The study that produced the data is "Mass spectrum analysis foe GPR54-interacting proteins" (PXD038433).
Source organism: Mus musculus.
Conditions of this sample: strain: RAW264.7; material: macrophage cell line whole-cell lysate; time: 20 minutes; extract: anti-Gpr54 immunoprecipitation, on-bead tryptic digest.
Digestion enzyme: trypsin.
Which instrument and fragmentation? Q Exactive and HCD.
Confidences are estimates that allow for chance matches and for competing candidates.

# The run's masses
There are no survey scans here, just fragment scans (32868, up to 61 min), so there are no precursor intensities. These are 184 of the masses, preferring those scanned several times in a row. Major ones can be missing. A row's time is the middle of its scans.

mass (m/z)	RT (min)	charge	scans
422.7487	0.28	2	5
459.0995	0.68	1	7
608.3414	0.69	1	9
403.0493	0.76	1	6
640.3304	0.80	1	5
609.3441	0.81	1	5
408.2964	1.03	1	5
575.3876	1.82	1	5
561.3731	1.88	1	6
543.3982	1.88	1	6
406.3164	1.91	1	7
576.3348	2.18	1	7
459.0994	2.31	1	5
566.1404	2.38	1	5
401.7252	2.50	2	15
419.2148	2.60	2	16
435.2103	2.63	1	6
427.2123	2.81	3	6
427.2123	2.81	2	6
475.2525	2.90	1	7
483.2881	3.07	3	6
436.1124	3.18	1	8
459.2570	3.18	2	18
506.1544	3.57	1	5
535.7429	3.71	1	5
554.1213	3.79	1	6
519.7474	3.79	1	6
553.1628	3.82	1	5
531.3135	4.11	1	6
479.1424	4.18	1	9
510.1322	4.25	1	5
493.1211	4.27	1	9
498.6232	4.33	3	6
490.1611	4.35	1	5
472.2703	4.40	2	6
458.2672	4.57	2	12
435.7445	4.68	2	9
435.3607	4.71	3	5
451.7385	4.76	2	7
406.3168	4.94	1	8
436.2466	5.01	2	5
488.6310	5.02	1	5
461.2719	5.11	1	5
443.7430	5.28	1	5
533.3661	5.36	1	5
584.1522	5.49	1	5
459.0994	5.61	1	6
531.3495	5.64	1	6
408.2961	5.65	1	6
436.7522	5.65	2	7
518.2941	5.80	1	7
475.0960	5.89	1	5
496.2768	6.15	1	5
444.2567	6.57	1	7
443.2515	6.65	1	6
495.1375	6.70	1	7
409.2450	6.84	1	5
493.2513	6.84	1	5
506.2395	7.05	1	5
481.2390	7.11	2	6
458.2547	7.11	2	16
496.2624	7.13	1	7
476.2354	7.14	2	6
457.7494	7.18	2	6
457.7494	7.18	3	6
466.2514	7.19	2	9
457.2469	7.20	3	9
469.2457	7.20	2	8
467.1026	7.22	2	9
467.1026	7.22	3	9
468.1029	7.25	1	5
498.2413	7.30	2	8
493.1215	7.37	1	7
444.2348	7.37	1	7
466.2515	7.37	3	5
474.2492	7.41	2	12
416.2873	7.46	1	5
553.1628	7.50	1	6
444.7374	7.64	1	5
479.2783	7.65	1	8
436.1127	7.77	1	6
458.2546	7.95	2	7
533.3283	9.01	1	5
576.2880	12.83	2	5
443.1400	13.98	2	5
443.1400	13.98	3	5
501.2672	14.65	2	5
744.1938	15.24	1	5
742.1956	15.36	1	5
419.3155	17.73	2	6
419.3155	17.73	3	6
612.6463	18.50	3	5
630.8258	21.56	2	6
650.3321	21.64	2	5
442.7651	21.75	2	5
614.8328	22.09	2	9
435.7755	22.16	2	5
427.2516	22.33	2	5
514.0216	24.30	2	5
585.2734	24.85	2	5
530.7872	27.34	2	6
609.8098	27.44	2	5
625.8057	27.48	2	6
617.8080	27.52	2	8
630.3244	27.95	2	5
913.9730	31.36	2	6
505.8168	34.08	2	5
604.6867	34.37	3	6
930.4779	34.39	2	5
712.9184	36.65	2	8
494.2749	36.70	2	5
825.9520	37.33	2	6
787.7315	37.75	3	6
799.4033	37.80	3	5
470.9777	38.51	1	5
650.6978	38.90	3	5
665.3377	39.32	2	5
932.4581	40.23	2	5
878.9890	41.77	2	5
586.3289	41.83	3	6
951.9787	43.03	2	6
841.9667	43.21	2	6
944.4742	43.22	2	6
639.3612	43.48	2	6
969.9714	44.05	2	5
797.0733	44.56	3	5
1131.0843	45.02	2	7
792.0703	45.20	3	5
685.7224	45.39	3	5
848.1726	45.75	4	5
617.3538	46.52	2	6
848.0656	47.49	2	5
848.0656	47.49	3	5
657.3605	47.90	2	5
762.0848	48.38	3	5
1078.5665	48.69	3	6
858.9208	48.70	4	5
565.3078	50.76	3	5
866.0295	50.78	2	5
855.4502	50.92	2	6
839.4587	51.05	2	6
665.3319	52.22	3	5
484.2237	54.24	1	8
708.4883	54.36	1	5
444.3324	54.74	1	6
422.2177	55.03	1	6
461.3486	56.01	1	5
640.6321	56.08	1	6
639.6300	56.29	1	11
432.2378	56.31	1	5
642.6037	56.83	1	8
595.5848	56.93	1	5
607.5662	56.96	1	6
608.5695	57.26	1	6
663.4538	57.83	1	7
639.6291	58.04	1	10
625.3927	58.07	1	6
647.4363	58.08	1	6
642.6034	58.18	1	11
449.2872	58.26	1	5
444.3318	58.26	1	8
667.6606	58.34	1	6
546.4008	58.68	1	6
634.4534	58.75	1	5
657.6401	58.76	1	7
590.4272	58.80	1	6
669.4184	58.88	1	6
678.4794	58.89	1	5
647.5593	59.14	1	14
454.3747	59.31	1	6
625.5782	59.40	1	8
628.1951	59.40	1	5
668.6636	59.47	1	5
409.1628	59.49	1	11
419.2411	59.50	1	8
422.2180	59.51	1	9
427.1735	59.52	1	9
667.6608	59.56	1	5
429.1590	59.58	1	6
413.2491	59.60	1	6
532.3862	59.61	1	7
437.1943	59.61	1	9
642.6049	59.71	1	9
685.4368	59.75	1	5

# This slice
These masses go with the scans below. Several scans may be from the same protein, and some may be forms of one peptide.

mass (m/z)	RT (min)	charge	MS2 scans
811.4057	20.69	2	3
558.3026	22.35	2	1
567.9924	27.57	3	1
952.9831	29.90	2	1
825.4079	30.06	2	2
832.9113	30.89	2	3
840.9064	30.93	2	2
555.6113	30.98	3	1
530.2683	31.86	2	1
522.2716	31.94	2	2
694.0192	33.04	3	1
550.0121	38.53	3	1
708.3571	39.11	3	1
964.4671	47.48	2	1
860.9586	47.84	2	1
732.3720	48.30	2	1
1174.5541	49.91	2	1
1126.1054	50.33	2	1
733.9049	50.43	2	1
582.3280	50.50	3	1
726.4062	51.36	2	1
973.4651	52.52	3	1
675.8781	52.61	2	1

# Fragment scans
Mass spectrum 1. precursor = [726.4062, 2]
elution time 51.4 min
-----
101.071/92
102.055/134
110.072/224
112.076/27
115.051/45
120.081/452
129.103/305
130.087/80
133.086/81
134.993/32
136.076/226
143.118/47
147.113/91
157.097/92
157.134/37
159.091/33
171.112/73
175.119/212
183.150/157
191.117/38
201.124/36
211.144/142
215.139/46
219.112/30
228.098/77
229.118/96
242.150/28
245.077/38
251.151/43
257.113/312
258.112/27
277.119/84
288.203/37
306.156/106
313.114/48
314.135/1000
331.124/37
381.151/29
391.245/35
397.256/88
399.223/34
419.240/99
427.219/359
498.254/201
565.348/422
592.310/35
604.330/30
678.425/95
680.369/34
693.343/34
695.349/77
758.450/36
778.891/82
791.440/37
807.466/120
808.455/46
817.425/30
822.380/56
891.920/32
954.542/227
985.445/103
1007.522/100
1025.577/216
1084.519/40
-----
Rank 1: (+27.99)-DLGLAFEIPAHIK
How sure: 90%
Peaks accounted for: 147.113 is y1, 397.256 is y3, 565.348 is y5, 678.425 is y6, 807.466 is y7, 954.542 is y8, 1025.577 is y9, 257.113 is b2, 314.135 is b3, 427.219 is b4, 498.254 is b5, 129.103 is y1-H2O, 130.087 is y1-NH3, 229.118 is a2, 399.223 is a4, 143.118 is internal-LG-CO, 171.112 is internal-LG, 183.150 is internal-IP-CO, 191.117 is internal-AF-CO, 211.144 is internal-IP, 219.112 is internal-AF, 242.150 is internal-GLA, 251.151 is internal-HI, 277.119 is internal-FE, 306.156 is internal-PAH, 419.240 is internal-IPAH, 102.055 is imm. E, 110.072 is imm. H, 120.081 is imm. F

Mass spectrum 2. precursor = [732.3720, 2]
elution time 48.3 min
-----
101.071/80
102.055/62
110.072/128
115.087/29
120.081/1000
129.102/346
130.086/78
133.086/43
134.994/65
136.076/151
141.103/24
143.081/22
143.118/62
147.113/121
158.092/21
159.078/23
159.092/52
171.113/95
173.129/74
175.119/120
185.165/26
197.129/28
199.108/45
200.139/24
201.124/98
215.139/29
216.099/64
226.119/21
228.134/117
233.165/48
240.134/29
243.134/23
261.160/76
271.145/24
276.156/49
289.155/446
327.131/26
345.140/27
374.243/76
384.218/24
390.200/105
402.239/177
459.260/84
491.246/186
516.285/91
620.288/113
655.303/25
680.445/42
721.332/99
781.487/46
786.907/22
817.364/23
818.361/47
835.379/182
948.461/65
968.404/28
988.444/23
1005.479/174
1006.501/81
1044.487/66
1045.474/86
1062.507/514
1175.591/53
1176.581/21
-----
Rank 1: (+27.99)-LFIGGLNTETNEK
How sure: 85%
Next best: something unlisted 15%
Peaks accounted for: 147.113 is y1, 276.156 is y2, 390.200 is y3, 491.246 is y4, 620.288 is y5, 721.332 is y6, 835.379 is y7, 948.461 is y8, 1005.479 is y9, 1062.507 is y10, 1175.591 is y11, 289.155 is b2, 402.239 is b3, 459.260 is b4, 516.285 is b5, 129.102 is y1-H2O, 130.086 is y1-NH3, 817.364 is y7-H2O, 818.361 is y7-NH3, 1044.487 is y10-H2O, 1045.474 is y10-NH3, 271.145 is b2-H2O, 261.160 is a2, 374.243 is a3, 143.118 is internal-IG-CO, 171.113 is internal-IG, 200.139 is internal-LN-CO, 216.099 is internal-NT, 228.134 is internal-LN, 327.131 is internal-NTE-H2O, 345.140 is internal-NTE, 102.055 is imm. E, 120.081 is imm. F

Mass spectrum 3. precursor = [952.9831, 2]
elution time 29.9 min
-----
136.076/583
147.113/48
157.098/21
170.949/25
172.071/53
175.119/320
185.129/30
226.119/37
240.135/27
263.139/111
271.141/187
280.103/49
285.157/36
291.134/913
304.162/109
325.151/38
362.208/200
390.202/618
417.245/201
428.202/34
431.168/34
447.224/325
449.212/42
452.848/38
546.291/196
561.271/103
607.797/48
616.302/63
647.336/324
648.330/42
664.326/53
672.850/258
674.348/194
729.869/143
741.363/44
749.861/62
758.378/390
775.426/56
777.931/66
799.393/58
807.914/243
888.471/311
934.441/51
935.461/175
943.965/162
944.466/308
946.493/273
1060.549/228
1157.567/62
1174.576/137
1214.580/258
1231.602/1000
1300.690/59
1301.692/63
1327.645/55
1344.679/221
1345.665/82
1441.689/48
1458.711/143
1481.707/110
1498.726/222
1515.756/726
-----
Rank 1: (+27.99)-VYVGNLGNNGNKTELER
How sure: 90%
Peaks accounted for: 175.119 is y1, 304.162 is y2, 417.245 is y3, 546.291 is y4, 647.336 is y5, 775.426 is y6, 946.493 is y8, 1060.549 is y9, 1174.576 is y10, 1231.602 is y11, 616.302 is y11 2+, 1344.679 is y12, 672.850 is y12 2+, 1458.711 is y13, 729.869 is y13 2+, 1515.756 is y14, 758.378 is y14 2+, 807.914 is y15 2+, 291.134 is b2, 390.202 is b3, 447.224 is b4, 561.271 is b5, 674.348 is b6, 1157.567 is y10-NH3, 1214.580 is y11-NH3, 607.797 is y11-NH3 2+, 1327.645 is y12-NH3, 664.326 is y12-NH3 2+, 1441.689 is y13-NH3, 1498.726 is y14-NH3, 749.861 is y14-NH3 2+, 799.393 is y15-NH3 2+, 263.139 is a2, 362.208 is a3, 943.965 is precursor-H2O 2+, 944.466 is precursor-NH3 2+, 157.098 is internal-VG, 172.071 is internal-GN, 271.141 is internal-VGN, 285.157 is internal-GNL, 136.076 is imm. Y

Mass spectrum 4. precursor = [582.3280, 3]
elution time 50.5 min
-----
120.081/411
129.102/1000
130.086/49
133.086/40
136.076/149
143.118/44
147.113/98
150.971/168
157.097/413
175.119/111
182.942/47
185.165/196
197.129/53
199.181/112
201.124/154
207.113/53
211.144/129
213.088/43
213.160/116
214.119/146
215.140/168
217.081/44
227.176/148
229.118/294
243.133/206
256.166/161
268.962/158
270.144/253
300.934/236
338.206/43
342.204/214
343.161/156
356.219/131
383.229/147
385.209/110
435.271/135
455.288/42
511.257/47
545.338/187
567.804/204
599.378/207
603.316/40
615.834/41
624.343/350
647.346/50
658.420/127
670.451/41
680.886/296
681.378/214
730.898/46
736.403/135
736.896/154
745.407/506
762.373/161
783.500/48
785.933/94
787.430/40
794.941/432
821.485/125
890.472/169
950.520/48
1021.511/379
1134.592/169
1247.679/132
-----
Rank 1: (+43.01)-IVEILLMKDRETNK
How sure: 80%
Next best: something unlisted 20%
Peaks accounted for: 147.113 is y1, 647.346 is y5, 762.373 is y6, 890.472 is y7, 1021.511 is y8, 511.257 is y8 2+, 1134.592 is y9, 567.804 is y9 2+, 1247.679 is y10, 624.343 is y10 2+, 680.886 is y11 2+, 745.407 is y12 2+, 794.941 is y13 2+, 157.097 is b1, 256.166 is b2, 385.209 is b3, 130.086 is y1-NH3, 615.834 is y10-NH3 2+, 736.403 is y12-H2O 2+, 736.896 is y12-NH3 2+, 785.933 is y13-H2O 2+, 129.102 is a1, 199.181 is internal-IL-CO, 201.124 is internal-VE-CO, 215.140 is internal-EI-CO, 227.176 is internal-IL, 229.118 is internal-VE, 243.133 is internal-EI, 338.206 is internal-EIL-H2O, 342.204 is internal-VEI, 356.219 is internal-EIL, 455.288 is internal-VEIL

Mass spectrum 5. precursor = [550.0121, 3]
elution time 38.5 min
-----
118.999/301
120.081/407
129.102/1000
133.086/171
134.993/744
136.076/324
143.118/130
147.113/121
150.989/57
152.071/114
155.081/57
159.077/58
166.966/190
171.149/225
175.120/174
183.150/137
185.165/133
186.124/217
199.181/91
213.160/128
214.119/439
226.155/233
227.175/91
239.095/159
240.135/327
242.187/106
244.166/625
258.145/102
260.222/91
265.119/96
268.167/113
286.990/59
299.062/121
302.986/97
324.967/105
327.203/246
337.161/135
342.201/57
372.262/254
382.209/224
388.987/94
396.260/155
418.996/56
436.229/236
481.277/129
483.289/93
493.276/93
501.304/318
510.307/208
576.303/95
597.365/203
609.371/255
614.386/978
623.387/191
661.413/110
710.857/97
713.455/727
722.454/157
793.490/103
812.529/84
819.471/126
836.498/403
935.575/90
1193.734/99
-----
Rank 1: (+43.01)-GLLKPGLNVVLEKPK
How sure: 85%
Next best: something unlisted 15%
Peaks accounted for: 147.113 is y1, 244.166 is y2, 372.262 is y3, 501.304 is y4, 614.386 is y5, 713.455 is y6, 812.529 is y7, 1193.734 is y11, 597.365 is y11 2+, 661.413 is y12 2+, 214.119 is b2, 327.203 is b3, 609.371 is b6, 722.454 is b7, 836.498 is b8, 935.575 is b9, 129.102 is y1-H2O, 226.155 is y2-H2O, 483.289 is y4-H2O, 268.167 is b5-NH3 2+, 819.471 is b8-NH3, 186.124 is a2, 155.081 is internal-PG, 185.165 is internal-VL-CO, 199.181 is internal-LL-CO, 213.160 is internal-VL, 227.175 is internal-LL, 240.135 is internal-EK-H2O, 242.187 is internal-LK, 258.145 is internal-EK, 342.201 is internal-VLE, 382.209 is internal-PGLN, 396.260 is internal-LKPG, 481.277 is internal-PGLNV

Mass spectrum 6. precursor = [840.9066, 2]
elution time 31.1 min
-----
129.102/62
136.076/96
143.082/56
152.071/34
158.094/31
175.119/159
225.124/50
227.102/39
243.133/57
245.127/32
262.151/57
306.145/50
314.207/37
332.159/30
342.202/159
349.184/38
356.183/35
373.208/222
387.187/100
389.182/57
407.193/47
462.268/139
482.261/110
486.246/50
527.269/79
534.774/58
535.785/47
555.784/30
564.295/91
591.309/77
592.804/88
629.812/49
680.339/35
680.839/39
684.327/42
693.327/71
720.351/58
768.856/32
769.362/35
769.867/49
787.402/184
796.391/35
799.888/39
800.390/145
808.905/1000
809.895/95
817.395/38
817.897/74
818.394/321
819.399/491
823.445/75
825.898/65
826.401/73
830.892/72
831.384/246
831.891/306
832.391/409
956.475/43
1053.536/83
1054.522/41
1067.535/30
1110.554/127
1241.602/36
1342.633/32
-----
Rank 1: (+43.01)-VYTM(+15.99)GPPREELSSR
How sure: 90%
Peaks accounted for: 175.119 is y1, 262.151 is y2, 349.184 is y3, 462.268 is y4, 591.309 is y5, 720.351 is y6, 535.785 is y9 2+, 564.295 is y10 2+, 769.867 is y13 2+, 143.082 is b1, 306.145 is b2, 407.193 is b3, 158.094 is y1-NH3, 245.127 is y2-NH3, 332.159 is y3-NH3, 956.475 is y8-NH3, 1053.536 is y9-NH3, 527.269 is y9-NH3 2+, 1110.554 is y10-NH3, 555.784 is y10-NH3 2+, 389.182 is b3-H2O, 808.905 is precursor-CH4SO 2+, 831.891 is precursor-H2O 2+, 832.391 is precursor-NH3 2+, 136.076 is imm. Y

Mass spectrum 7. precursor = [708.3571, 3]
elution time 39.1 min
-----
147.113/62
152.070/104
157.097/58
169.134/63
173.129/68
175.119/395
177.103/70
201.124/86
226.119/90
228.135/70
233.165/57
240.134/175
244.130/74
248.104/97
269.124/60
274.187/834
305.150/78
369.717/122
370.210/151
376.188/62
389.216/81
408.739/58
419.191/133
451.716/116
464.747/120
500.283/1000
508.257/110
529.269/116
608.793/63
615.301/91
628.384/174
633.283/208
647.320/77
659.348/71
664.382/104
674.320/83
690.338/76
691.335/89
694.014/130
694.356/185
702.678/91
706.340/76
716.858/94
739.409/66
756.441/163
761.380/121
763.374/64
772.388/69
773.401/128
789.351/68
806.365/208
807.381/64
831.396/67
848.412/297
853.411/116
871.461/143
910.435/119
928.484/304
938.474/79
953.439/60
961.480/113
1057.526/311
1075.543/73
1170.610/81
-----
Rank 1: (+43.01)-GFSDKLDFLEGDQKPVER
How sure: 85%
Next best: something unlisted 15%
Peaks accounted for: 175.119 is y1, 500.283 is y4, 628.384 is y5, 756.441 is y6, 871.461 is y7, 928.484 is y8, 464.747 is y8 2+, 1057.526 is y9, 529.269 is y9 2+, 1170.610 is y10, 659.348 is y11 2+, 716.858 is y12 2+, 773.401 is y13 2+, 938.474 is y16 2+, 248.104 is b2, 691.335 is b6, 806.365 is b7, 953.439 is b8, 910.435 is b16 2+, 739.409 is y6-NH3, 369.717 is y6-H2O 2+, 370.210 is y6-NH3 2+, 674.320 is b6-NH3, 789.351 is b7-NH3, 702.678 is precursor-NH3 3+, 244.130 is internal-DK, 376.188 is internal-LDF

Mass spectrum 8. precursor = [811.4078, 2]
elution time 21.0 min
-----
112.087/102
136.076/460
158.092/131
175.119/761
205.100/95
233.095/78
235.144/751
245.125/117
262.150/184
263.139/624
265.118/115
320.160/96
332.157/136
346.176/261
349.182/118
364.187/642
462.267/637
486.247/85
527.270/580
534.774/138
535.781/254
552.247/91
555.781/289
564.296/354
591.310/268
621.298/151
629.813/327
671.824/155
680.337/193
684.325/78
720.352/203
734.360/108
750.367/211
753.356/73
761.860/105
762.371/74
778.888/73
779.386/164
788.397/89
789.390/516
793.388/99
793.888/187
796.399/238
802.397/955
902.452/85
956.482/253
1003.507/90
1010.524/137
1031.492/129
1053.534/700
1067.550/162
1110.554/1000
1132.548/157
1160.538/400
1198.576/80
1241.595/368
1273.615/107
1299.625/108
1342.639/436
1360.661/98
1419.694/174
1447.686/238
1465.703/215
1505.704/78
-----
Compared with scan 6, the neutral mass is about 59.00 Da lighter. Shared peaks include that scan's y1, y2, y3, y4, y5, y6, y9 2+ and y10 2+.
Rank 1: VYTMGPPREELSSR
How sure: 99%
Peaks accounted for: 175.119 is y1, 262.150 is y2, 349.182 is y3, 462.267 is y4, 591.310 is y5, 720.352 is y6, 535.781 is y9 2+, 564.296 is y10 2+, 629.813 is y11 2+, 680.337 is y12 2+, 263.139 is b2, 364.187 is b3, 552.247 is b5, 902.452 is b8, 1031.492 is b9, 1160.538 is b10, 1273.615 is b11, 1360.661 is b12, 1447.686 is b13, 158.092 is y1-NH3, 332.157 is y3-NH3, 956.482 is y8-NH3, 1053.534 is y9-NH3, 527.270 is y9-NH3 2+, 1110.554 is y10-NH3, 555.781 is y10-NH3 2+, 1241.595 is y11-NH3, 621.298 is y11-NH3 2+, 1505.704 is y13-NH3, 753.356 is y13-NH3 2+, 245.125 is b2-H2O, 346.176 is b3-H2O, 1342.639 is b12-H2O, 671.824 is b12-H2O 2+, 235.144 is a2, 1003.507 is a9, 1132.548 is a10, 1419.694 is a13, 802.397 is precursor-H2O 2+, 205.100 is internal-TM-CO, 233.095 is internal-TM, 265.118 is internal-YT, 112.087 is imm. R-NH3, 136.076 is imm. Y

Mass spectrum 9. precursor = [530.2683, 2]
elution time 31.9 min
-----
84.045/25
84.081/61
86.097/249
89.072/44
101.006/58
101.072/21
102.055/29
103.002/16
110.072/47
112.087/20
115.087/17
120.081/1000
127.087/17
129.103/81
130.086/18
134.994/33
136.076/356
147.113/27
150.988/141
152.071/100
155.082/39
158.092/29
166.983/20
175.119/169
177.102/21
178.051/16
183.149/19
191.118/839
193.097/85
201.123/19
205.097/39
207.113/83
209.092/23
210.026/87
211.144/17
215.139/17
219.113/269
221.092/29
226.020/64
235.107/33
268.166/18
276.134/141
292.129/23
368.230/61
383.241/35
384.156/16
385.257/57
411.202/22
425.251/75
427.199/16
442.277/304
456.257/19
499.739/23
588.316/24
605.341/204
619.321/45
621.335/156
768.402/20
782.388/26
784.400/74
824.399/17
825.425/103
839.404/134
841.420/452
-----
Rank 1: no peptide assigned

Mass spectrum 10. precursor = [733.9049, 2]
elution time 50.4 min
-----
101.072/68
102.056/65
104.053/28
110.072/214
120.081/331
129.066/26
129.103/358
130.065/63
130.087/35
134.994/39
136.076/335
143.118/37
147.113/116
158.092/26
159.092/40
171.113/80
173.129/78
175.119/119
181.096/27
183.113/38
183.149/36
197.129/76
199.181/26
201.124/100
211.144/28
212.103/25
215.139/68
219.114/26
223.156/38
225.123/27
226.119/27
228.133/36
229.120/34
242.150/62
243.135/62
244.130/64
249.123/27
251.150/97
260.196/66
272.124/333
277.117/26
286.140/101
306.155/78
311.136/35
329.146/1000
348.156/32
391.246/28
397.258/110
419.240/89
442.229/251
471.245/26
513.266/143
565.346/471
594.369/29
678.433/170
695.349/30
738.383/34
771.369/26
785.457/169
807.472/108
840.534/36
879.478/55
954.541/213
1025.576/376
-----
Compared with scan 1, the neutral mass is about 15.00 Da heavier. Recurring here: that scan's y1, y3, y5, y6, y7, y8 and y9.
Rank 1: (+43.01)-DLGLAFEIPAHIK
How sure: 85%
Next best: something unlisted 15%
Peaks accounted for: 147.113 is y1, 260.196 is y2, 397.258 is y3, 565.346 is y5, 678.433 is y6, 807.472 is y7, 954.541 is y8, 1025.576 is y9, 272.124 is b2, 329.146 is b3, 442.229 is b4, 513.266 is b5, 129.103 is y1-H2O, 130.087 is y1-NH3, 311.136 is b3-H2O, 771.369 is b7-H2O, 244.130 is a2, 143.118 is internal-LG-CO, 171.113 is internal-LG, 183.149 is internal-IP-CO, 211.144 is internal-IP, 215.139 is internal-EI-CO, 219.114 is internal-AF, 223.156 is internal-HI-CO, 225.123 is internal-EI-H2O, 242.150 is internal-GLA, 243.135 is internal-EI, 249.123 is internal-FE-CO, 251.150 is internal-HI, 277.117 is internal-FE, 306.155 is internal-PAH, 348.156 is internal-AFE, 419.240 is internal-IPAH, 102.056 is imm. E, 110.072 is imm. H, 120.081 is imm. F

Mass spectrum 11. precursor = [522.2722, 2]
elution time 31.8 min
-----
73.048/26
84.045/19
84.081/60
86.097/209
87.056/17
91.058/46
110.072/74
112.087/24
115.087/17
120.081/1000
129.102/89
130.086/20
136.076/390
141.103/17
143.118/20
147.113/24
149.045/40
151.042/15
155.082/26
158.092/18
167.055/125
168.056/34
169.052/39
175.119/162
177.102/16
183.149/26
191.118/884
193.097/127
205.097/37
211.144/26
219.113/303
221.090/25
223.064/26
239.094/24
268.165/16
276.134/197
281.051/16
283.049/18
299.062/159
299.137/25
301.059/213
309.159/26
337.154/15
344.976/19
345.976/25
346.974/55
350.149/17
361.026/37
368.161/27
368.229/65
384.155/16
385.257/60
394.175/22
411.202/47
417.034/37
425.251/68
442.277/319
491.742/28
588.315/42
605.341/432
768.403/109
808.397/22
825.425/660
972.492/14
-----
Rank 1: AFGYYGPLR
How sure: 99%
Peaks accounted for: 175.119 is y1, 385.257 is y3, 442.277 is y4, 605.341 is y5, 768.403 is y6, 825.425 is y7, 972.492 is y8, 219.113 is b2, 276.134 is b3, 158.092 is y1-NH3, 368.229 is y3-NH3, 425.251 is y4-NH3, 588.315 is y5-NH3, 808.397 is y7-NH3, 191.118 is a2, 155.082 is internal-GP, 177.102 is internal-FG-CO, 183.149 is internal-PL-CO, 205.097 is internal-FG, 211.144 is internal-PL, 268.165 is internal-GPL, 368.161 is internal-FGY, 384.155 is internal-GYY, 86.097 is imm. L/I, 112.087 is imm. R-NH3, 120.081 is imm. F, 136.076 is imm. Y

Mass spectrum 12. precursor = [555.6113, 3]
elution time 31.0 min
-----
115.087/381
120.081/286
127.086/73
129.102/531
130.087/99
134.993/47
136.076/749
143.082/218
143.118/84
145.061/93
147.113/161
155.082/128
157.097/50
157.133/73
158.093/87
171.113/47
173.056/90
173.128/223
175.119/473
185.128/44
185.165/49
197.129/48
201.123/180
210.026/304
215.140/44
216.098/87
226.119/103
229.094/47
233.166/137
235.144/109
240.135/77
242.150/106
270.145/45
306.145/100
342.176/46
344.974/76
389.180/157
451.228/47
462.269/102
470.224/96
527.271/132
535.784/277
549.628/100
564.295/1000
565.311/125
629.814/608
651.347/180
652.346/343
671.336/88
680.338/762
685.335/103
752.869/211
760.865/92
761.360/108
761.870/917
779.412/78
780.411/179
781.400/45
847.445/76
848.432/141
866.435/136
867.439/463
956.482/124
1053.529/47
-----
Against scan 6, this peptide measures about 15.99 Da lighter. Shared peaks include scan 6's b1, b2, y1, y4, y9 2+ and y10 2+. Moved by the same mass, divided by the ion's charge: scan 6's y13 2+ to 761.870.
Rank 1: (+43.01)-VYTMGPPREELSSR
How sure: 85%
Next best: something unlisted 15%
Peaks accounted for: 175.119 is y1, 462.269 is y4, 535.784 is y9 2+, 564.295 is y10 2+, 629.814 is y11 2+, 680.338 is y12 2+, 761.870 is y13 2+, 143.082 is b1, 306.145 is b2, 158.093 is y1-NH3, 956.482 is y8-NH3, 1053.529 is y9-NH3, 527.271 is y9-NH3 2+, 671.336 is y12-H2O 2+, 752.869 is y13-H2O 2+, 389.180 is b3-H2O, 115.087 is a1, 127.086 is internal-GP-CO, 155.082 is internal-GP, 173.128 is internal-LS-CO, 201.123 is internal-LS, 136.076 is imm. Y

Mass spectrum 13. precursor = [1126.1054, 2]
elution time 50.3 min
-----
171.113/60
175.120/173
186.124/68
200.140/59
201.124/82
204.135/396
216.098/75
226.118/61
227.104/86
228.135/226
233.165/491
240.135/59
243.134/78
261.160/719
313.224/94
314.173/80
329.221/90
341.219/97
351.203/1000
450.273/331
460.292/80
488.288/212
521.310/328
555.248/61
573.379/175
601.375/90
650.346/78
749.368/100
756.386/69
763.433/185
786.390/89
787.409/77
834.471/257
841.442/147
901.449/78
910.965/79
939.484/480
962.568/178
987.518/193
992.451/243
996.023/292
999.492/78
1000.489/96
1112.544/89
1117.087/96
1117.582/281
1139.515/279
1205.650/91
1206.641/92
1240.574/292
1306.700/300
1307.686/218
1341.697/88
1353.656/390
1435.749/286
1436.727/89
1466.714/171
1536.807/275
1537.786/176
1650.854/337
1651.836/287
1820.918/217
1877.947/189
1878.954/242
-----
Rank 1: LFIGGLNTETNEKALEAVFGK
How sure: 99%
Peaks accounted for: 204.135 is y2, 351.203 is y3, 450.273 is y4, 521.310 is y5, 650.346 is y6, 763.433 is y7, 834.471 is y8, 962.568 is y9, 1205.650 is y11, 1306.700 is y12, 1435.749 is y13, 1536.807 is y14, 1650.854 is y15, 1820.918 is y17, 910.965 is y17 2+, 1877.947 is y18, 939.484 is y18 2+, 996.023 is y19 2+, 261.160 is b2, 488.288 is b5, 601.375 is b6, 186.124 is y2-H2O, 987.518 is y19-NH3 2+, 233.165 is a2, 460.292 is a5, 573.379 is a6, 1117.087 is precursor-H2O 2+, 1117.582 is precursor-NH3 2+, 171.113 is internal-IG, 200.140 is internal-KA, 216.098 is internal-NT, 228.135 is internal-LN, 243.134 is internal-LE, 313.224 is internal-KAL, 314.173 is internal-ALE, 341.219 is internal-IGGL, 1878.954 is y18 isotope

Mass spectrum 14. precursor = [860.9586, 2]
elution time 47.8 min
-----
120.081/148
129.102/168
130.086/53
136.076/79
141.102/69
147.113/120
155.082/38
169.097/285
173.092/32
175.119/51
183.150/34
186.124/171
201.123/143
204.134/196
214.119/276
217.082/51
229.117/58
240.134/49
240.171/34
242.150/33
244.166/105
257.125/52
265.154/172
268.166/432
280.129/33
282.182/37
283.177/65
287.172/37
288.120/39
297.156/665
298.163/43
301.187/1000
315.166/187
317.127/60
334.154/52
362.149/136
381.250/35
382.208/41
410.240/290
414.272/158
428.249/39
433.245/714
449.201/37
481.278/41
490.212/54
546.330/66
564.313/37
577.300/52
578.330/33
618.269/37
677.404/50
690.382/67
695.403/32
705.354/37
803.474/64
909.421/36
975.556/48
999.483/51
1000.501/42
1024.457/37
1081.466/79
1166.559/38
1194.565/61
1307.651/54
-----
Rank 1: (+27.99)-WFQQKYDGIILPGK
How sure: 90%
Peaks accounted for: 147.113 is y1, 204.134 is y2, 301.187 is y3, 414.272 is y4, 975.556 is y9, 362.149 is b2, 490.212 is b3, 618.269 is b4, 909.421 is b6, 1024.457 is b7, 1081.466 is b8, 1194.565 is b9, 1307.651 is b10, 129.102 is y1-H2O, 130.086 is y1-NH3, 186.124 is y2-H2O, 283.177 is y3-H2O, 334.154 is a2, 1166.559 is a9, 268.166 is internal-LPG, 381.250 is internal-ILPG, 449.201 is internal-YDGI, 120.081 is imm. F, 136.076 is imm. Y

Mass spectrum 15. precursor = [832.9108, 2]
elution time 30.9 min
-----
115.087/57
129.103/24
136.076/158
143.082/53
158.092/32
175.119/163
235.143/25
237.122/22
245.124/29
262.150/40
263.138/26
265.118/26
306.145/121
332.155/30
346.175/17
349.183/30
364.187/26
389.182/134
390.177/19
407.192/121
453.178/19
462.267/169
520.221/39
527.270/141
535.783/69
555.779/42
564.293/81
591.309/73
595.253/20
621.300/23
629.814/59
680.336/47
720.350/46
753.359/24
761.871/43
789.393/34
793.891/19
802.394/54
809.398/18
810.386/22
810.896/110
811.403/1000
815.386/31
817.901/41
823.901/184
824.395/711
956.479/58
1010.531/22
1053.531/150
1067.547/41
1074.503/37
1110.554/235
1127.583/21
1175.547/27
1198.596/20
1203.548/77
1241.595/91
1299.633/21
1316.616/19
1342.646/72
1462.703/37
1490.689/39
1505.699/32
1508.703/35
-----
Same neutral mass as scan 12, in a different charge state and at about the same time. Recurring here: scan 12's b2, y1, y4, y9 2+, y10 2+, y11 2+, y12 2+ and y13 2+.
Rank 1: (+43.01)-VYTMGPPREELSSR
How sure: 85%
Next best: something unlisted 15%
Peaks accounted for: 175.119 is y1, 262.150 is y2, 349.183 is y3, 462.267 is y4, 591.309 is y5, 720.350 is y6, 535.783 is y9 2+, 1127.583 is y10, 564.293 is y10 2+, 629.814 is y11 2+, 680.336 is y12 2+, 761.871 is y13 2+, 143.082 is b1, 306.145 is b2, 407.192 is b3, 595.253 is b5, 1074.503 is b9, 1203.548 is b10, 1490.689 is b13, 158.092 is y1-NH3, 245.124 is y2-NH3, 332.155 is y3-NH3, 956.479 is y8-NH3, 1053.531 is y9-NH3, 527.270 is y9-NH3 2+, 1110.554 is y10-NH3, 555.779 is y10-NH3 2+, 1241.595 is y11-NH3, 621.300 is y11-NH3 2+, 1342.646 is y12-NH3, 1505.699 is y13-NH3, 753.359 is y13-NH3 2+, 389.182 is b3-H2O, 520.221 is b4-H2O, 115.087 is a1, 1175.547 is a10, 1462.703 is a13, 823.901 is precursor-H2O 2+, 824.395 is precursor-NH3 2+, 237.122 is internal-YT-CO, 265.118 is internal-YT, 453.178 is internal-YTMG, 136.076 is imm. Y

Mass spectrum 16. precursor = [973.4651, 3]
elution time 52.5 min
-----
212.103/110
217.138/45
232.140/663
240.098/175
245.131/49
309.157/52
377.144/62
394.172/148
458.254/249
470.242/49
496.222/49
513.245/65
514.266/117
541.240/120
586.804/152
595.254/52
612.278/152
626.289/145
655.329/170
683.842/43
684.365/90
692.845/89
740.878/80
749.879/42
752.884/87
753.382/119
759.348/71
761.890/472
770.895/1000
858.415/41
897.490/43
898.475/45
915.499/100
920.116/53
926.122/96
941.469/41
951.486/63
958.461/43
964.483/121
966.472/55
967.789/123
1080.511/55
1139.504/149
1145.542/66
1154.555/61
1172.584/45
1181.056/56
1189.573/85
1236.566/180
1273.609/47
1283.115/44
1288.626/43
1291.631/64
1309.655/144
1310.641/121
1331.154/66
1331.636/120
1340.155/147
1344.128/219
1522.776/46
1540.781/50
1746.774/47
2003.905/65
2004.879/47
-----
Rank 1: (+27.99)-NPPGFAFVEFEDPRDAADAVRELDGR
How sure: 40%
Next best: something unlisted 60%
Peaks accounted for: 232.140 is y2, 915.499 is y8, 458.254 is y8 2+, 586.804 is y11 2+, 1540.781 is y14, 770.895 is y14 2+, 966.472 is y17 2+, 1080.511 is y19 2+, 1189.573 is y21 2+, 1340.155 is y24 2+, 926.122 is y25 3+, 240.098 is b2, 394.172 is b4, 541.240 is b5, 612.278 is b6, 759.348 is b7, 858.415 is b8, 1746.774 is b15, 1344.128 is b24 2+, 897.490 is y8-H2O, 898.475 is y8-NH3, 1522.776 is y14-H2O, 761.890 is y14-H2O 2+, 1145.542 is y20-NH3 2+, 1181.056 is y21-NH3 2+, 1283.115 is y23-NH3 2+, 1331.636 is y24-NH3 2+, 377.144 is b4-NH3, 595.254 is b6-NH3, 212.103 is a2, 309.157 is a3, 513.245 is a5, 967.789 is precursor-NH3 3+, 470.242 is internal-PPGFA, 626.289 is internal-PRDAAD

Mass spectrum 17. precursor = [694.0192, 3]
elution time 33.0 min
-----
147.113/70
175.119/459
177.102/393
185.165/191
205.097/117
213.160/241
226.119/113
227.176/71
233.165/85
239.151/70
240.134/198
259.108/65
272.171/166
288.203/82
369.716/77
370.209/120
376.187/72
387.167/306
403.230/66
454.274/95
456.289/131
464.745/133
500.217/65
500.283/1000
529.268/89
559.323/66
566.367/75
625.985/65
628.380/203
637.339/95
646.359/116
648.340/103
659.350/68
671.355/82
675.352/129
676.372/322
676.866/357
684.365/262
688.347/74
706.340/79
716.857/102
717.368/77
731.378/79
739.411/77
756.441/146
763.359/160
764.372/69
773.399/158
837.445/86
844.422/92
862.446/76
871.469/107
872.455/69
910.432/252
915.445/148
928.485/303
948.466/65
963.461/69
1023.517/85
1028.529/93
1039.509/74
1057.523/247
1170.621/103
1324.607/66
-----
Compared with scan 7, this peptide measures about 43.01 Da lighter. Recurring here: scan 7's y8, y8 2+, y9, y9 2+, y10, y11 2+, y12 2+ and y13 2+. Shifted by that mass: scan 7's b7 to 763.359, b8 to 910.432.
Rank 1: GFSDKLDFLEGDQKPVER
How sure: 99%
Peaks accounted for: 175.119 is y1, 403.230 is y3, 500.283 is y4, 628.380 is y5, 756.441 is y6, 871.469 is y7, 928.485 is y8, 464.745 is y8 2+, 1057.523 is y9, 529.268 is y9 2+, 1170.621 is y10, 659.350 is y11 2+, 716.857 is y12 2+, 773.399 is y13 2+, 837.445 is y14 2+, 625.985 is y16 3+, 205.097 is b2, 648.340 is b6, 763.359 is b7, 910.432 is b8, 1023.517 is b9, 1324.607 is b12, 739.411 is y6-NH3, 369.716 is y6-H2O 2+, 370.209 is y6-NH3 2+, 1039.509 is y9-H2O, 177.102 is a2, 688.347 is precursor-NH3 3+, 376.187 is internal-LDF

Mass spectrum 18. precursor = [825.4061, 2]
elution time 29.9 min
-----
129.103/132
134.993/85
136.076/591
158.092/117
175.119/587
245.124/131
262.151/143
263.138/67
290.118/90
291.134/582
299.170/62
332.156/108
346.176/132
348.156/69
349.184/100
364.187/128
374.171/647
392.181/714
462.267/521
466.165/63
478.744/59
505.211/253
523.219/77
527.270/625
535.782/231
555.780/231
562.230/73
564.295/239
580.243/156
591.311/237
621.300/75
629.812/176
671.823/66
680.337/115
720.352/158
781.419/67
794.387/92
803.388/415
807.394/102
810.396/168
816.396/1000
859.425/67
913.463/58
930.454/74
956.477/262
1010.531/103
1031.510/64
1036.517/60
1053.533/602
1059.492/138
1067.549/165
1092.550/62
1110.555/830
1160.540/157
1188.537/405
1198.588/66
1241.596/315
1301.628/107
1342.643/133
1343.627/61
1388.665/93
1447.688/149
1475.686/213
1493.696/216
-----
Relative to scan 8, this peptide measures about 28.00 Da heavier. The peaks in common include that scan's y3, y4, y5, y6, y9 2+, y10 2+, y11 2+ and y12 2+. Moved by the same mass: scan 8's b2 to 291.134, b3 to 392.181, b5 to 580.243, b8 to 930.454, b9 to 1059.492.
Rank 1: (+27.99)-VYTMGPPREELSSR
How sure: 85%
Next best: something unlisted 15%
Peaks accounted for: 175.119 is y1, 262.151 is y2, 349.184 is y3, 462.267 is y4, 591.311 is y5, 720.352 is y6, 535.782 is y9 2+, 564.295 is y10 2+, 629.812 is y11 2+, 680.337 is y12 2+, 291.134 is b2, 392.181 is b3, 523.219 is b4, 580.243 is b5, 930.454 is b8, 1059.492 is b9, 1188.537 is b10, 1301.628 is b11, 1388.665 is b12, 1475.686 is b13, 158.092 is y1-NH3, 245.124 is y2-NH3, 332.156 is y3-NH3, 859.425 is y7-NH3, 956.477 is y8-NH3, 478.744 is y8-NH3 2+, 1053.533 is y9-NH3, 527.270 is y9-NH3 2+, 1110.555 is y10-NH3, 555.780 is y10-NH3 2+, 1241.596 is y11-NH3, 621.300 is y11-NH3 2+, 1342.643 is y12-NH3, 671.823 is y12-NH3 2+, 374.171 is b3-H2O, 505.211 is b4-H2O, 562.230 is b5-H2O, 263.138 is a2, 364.187 is a3, 1160.540 is a10, 1447.688 is a13, 816.396 is precursor-H2O 2+, 290.118 is internal-TMG, 136.076 is imm. Y

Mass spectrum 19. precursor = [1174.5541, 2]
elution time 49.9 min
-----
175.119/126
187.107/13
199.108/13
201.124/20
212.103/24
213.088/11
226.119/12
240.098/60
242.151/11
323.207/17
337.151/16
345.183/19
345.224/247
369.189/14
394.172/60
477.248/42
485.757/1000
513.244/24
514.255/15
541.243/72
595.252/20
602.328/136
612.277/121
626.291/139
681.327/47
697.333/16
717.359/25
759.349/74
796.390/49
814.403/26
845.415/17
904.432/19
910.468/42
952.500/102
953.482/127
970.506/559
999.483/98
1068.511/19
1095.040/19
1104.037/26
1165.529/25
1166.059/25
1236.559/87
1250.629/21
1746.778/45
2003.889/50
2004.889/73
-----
Rank 1: (+27.99)-NPPGFAFVEFEDPRDAADAVR
How sure: 85%
Next best: something unlisted 15%
Peaks accounted for: 175.119 is y1, 345.224 is y3, 602.328 is y6, 717.359 is y7, 970.506 is y9, 681.327 is y12 2+, 904.432 is y16 2+, 240.098 is b2, 337.151 is b3, 394.172 is b4, 541.243 is b5, 612.277 is b6, 759.349 is b7, 1746.778 is b15, 2003.889 is b18, 952.500 is y9-H2O, 953.482 is y9-NH3, 1068.511 is y10-NH3, 595.252 is b6-NH3, 212.103 is a2, 513.244 is a5, 213.088 is internal-DP, 369.189 is internal-DPR, 626.291 is internal-PRDAAD, 2004.889 is b18 isotope

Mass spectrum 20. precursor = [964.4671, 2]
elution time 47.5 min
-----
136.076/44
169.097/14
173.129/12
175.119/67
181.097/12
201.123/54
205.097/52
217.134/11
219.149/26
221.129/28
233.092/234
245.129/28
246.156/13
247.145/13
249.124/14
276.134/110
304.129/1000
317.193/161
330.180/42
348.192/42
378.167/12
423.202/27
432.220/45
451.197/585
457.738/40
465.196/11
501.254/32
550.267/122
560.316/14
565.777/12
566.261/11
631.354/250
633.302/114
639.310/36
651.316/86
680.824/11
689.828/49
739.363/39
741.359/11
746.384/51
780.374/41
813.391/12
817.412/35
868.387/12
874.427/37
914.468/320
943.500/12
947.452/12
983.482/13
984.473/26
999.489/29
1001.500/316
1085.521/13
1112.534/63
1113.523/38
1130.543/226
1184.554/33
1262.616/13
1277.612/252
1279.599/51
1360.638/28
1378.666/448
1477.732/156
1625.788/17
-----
Rank 1: (+27.99)-GFAFVTFESPADAKDAAR
How sure: 90%
Peaks accounted for: 175.119 is y1, 246.156 is y2, 317.193 is y3, 432.220 is y4, 560.316 is y5, 631.354 is y6, 746.384 is y7, 817.412 is y8, 914.468 is y9, 457.738 is y9 2+, 1001.500 is y10, 501.254 is y10 2+, 1130.543 is y11, 565.777 is y11 2+, 1277.612 is y12, 639.310 is y12 2+, 1378.666 is y13, 689.828 is y13 2+, 1477.732 is y14, 739.363 is y14 2+, 233.092 is b2, 304.129 is b3, 451.197 is b4, 550.267 is b5, 651.316 is b6, 983.482 is y10-H2O, 984.473 is y10-NH3, 1112.534 is y11-H2O, 1113.523 is y11-NH3, 1360.638 is y13-H2O, 680.824 is y13-H2O 2+, 633.302 is b6-H2O, 780.374 is b7-H2O, 205.097 is a2, 276.134 is a3, 423.202 is a4, 169.097 is internal-PA, 173.129 is internal-VT-CO, 201.123 is internal-VT, 219.149 is internal-FV-CO, 221.129 is internal-TF-CO, 247.145 is internal-FV, 249.124 is internal-TF, 330.180 is internal-FVT-H2O, 348.192 is internal-FVT, 378.167 is internal-TFE, 465.196 is internal-TFES

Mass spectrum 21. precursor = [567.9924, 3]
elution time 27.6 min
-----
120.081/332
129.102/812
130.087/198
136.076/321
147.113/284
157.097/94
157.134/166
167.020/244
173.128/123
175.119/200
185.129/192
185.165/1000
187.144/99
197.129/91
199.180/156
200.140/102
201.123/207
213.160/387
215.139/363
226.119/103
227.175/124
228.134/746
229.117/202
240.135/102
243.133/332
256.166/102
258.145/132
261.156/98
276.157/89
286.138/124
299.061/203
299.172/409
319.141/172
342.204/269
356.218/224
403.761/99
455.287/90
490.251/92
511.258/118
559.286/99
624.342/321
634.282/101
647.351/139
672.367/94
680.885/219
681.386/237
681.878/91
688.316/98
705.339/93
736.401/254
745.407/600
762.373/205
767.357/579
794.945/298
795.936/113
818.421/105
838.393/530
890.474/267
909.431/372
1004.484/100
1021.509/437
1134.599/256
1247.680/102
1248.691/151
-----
Rank 1: IVEILLMKDRETNK
How sure: 99%
Peaks accounted for: 147.113 is y1, 261.156 is y2, 647.351 is y5, 762.373 is y6, 890.474 is y7, 1021.509 is y8, 511.258 is y8 2+, 1134.599 is y9, 1247.680 is y10, 624.342 is y10 2+, 680.885 is y11 2+, 745.407 is y12 2+, 794.945 is y13 2+, 213.160 is b2, 342.204 is b3, 455.287 is b4, 129.102 is y1-H2O, 130.087 is y1-NH3, 1004.484 is y8-NH3, 559.286 is y9-NH3 2+, 672.367 is y11-NH3 2+, 736.401 is y12-H2O 2+, 185.165 is a2, 356.218 is internal-EIL, 681.386 is y11 2+ isotope, 1248.691 is y10 isotope

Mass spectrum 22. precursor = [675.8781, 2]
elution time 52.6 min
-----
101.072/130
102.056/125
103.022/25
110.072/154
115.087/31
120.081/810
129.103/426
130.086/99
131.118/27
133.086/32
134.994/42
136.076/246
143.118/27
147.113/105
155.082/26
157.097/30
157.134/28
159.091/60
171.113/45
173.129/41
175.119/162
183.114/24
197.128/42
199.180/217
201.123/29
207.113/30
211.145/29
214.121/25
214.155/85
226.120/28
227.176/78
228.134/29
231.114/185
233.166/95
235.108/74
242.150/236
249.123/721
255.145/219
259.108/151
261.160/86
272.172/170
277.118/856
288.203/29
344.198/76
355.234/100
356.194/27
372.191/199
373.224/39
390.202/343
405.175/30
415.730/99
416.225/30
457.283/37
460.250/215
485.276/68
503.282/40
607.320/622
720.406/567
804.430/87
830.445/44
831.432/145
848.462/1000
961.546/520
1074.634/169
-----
Rank 1: EFLIQIFSTPR
How sure: 99%
Peaks accounted for: 175.119 is y1, 272.172 is y2, 373.224 is y3, 460.250 is y4, 607.320 is y5, 720.406 is y6, 848.462 is y7, 961.546 is y8, 1074.634 is y9, 277.118 is b2, 390.202 is b3, 503.282 is b4, 255.145 is y2-NH3, 356.194 is y3-NH3, 830.445 is y7-H2O, 831.432 is y7-NH3, 415.730 is y7-H2O 2+, 416.225 is y7-NH3 2+, 259.108 is b2-H2O, 372.191 is b3-H2O, 485.276 is b4-H2O, 102.056 is a1, 249.123 is a2, 199.180 is internal-LI-CO, 207.113 is internal-FS-CO, 214.155 is internal-IQ-CO, 227.176 is internal-LI, 233.166 is internal-FL-CO, 235.108 is internal-FS, 242.150 is internal-IQ, 261.160 is internal-FL, 355.234 is internal-LIQ, 101.072 is imm. Q, 120.081 is imm. F

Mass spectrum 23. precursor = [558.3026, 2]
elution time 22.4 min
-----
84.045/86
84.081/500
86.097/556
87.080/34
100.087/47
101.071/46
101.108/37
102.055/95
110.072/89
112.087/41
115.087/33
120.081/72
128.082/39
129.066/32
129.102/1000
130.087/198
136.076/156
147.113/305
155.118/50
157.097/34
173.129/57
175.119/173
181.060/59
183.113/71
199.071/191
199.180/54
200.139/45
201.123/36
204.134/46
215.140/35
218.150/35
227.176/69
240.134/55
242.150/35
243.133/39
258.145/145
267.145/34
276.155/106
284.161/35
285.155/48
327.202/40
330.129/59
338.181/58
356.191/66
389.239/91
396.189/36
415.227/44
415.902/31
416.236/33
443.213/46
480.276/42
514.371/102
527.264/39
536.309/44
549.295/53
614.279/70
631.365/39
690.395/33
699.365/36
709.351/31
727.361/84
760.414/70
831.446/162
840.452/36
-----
Rank 1: (+27.99)-GAKAEEILEK
How sure: 75%
Next best: something unlisted 25%
Peaks accounted for: 147.113 is y1, 276.155 is y2, 389.239 is y3, 631.365 is y5, 760.414 is y6, 831.446 is y7, 480.276 is y8 2+, 285.155 is b3, 356.191 is b4, 614.279 is b6, 727.361 is b7, 840.452 is b8, 129.102 is y1-H2O, 130.087 is y1-NH3, 258.145 is y2-H2O, 267.145 is b3-H2O, 338.181 is b4-H2O, 709.351 is b7-H2O, 129.066 is a2, 699.365 is a7, 549.295 is precursor-H2O 2+, 330.129 is internal-AEE, 443.213 is internal-AEEI, 84.045 is imm. E-H2O, 84.081 is imm. K-NH3, 86.097 is imm. L/I, 101.108 is imm. K, 102.055 is imm. E

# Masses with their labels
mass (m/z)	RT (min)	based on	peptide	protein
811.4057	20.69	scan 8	VYTMGPPREELSSR	-
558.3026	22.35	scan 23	(+27.99)-GAKAEEILEK (uncertain)	Rpl11, if the peptide is right
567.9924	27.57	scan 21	IVEILLMKDRETNK	Rbmxl1
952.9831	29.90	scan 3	(+27.99)-VYVGNLGNNGNKTELER	Srsf3
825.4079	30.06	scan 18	(+27.99)-VYTMGPPREELSSR	-
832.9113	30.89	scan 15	(+43.01)-VYTMGPPREELSSR	-
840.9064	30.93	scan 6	(+43.01)-VYTM(+15.99)GPPREELSSR	-
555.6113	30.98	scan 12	(+43.01)-VYTMGPPREELSSR	-
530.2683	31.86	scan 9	no label	-
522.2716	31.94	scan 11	AFGYYGPLR	Srsf3
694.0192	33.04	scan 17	GFSDKLDFLEGDQKPVER	Ebna1bp2
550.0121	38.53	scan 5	(+43.01)-GLLKPGLNVVLEKPK	Ebna1bp2
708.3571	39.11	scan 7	(+43.01)-GFSDKLDFLEGDQKPVER	Ebna1bp2
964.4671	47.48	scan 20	(+27.99)-GFAFVTFESPADAKDAAR	Rbmxl1 (or a close relative)
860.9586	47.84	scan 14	(+27.99)-WFQQKYDGIILPGK	Rpl11
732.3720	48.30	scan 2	(+27.99)-LFIGGLNTETNEK	Rbmxl1 (or a close relative)
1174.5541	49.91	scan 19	(+27.99)-NPPGFAFVEFEDPRDAADAVR	Srsf3
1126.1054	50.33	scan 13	LFIGGLNTETNEKALEAVFGK	Rbmxl1 (or a close relative)
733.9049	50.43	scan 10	(+43.01)-DLGLAFEIPAHIK	Ddx1
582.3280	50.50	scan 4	(+43.01)-IVEILLMKDRETNK (uncertain)	Rbmxl1, if the peptide is right
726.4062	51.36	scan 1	(+27.99)-DLGLAFEIPAHIK	Ddx1
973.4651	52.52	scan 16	(+27.99)-NPPGFAFVEFEDPRDAADAVRELDGR (only a guess)	Srsf3, if the peptide is right
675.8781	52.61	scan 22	EFLIQIFSTPR	Brix1

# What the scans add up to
- Scans 2, 13, 20 and 21: 4 peptides of RNA binding motif protein, X-linked-like-1 (Rbmxl1, Q91VM5). These scans cover residues 10-30, 34-47 and 50-67 of its 388 residues. 3 of the peptides could also come from a close relative. Scan 4 may belong here too.
- Scans 3, 11 and 19: 3 peptides of Serine/arginine-rich splicing factor 3 (Srsf3, P84104). These scans cover residues 12-37 and 44-64 of its 164 residues. Scan 16 may belong here too.
- Scans 5, 7 and 17: 2 peptides of Probable rRNA-processing protein EBP2 (Ebna1bp2, Q9D903). These scans cover residues 30-44 and 205-222 of its 306 residues.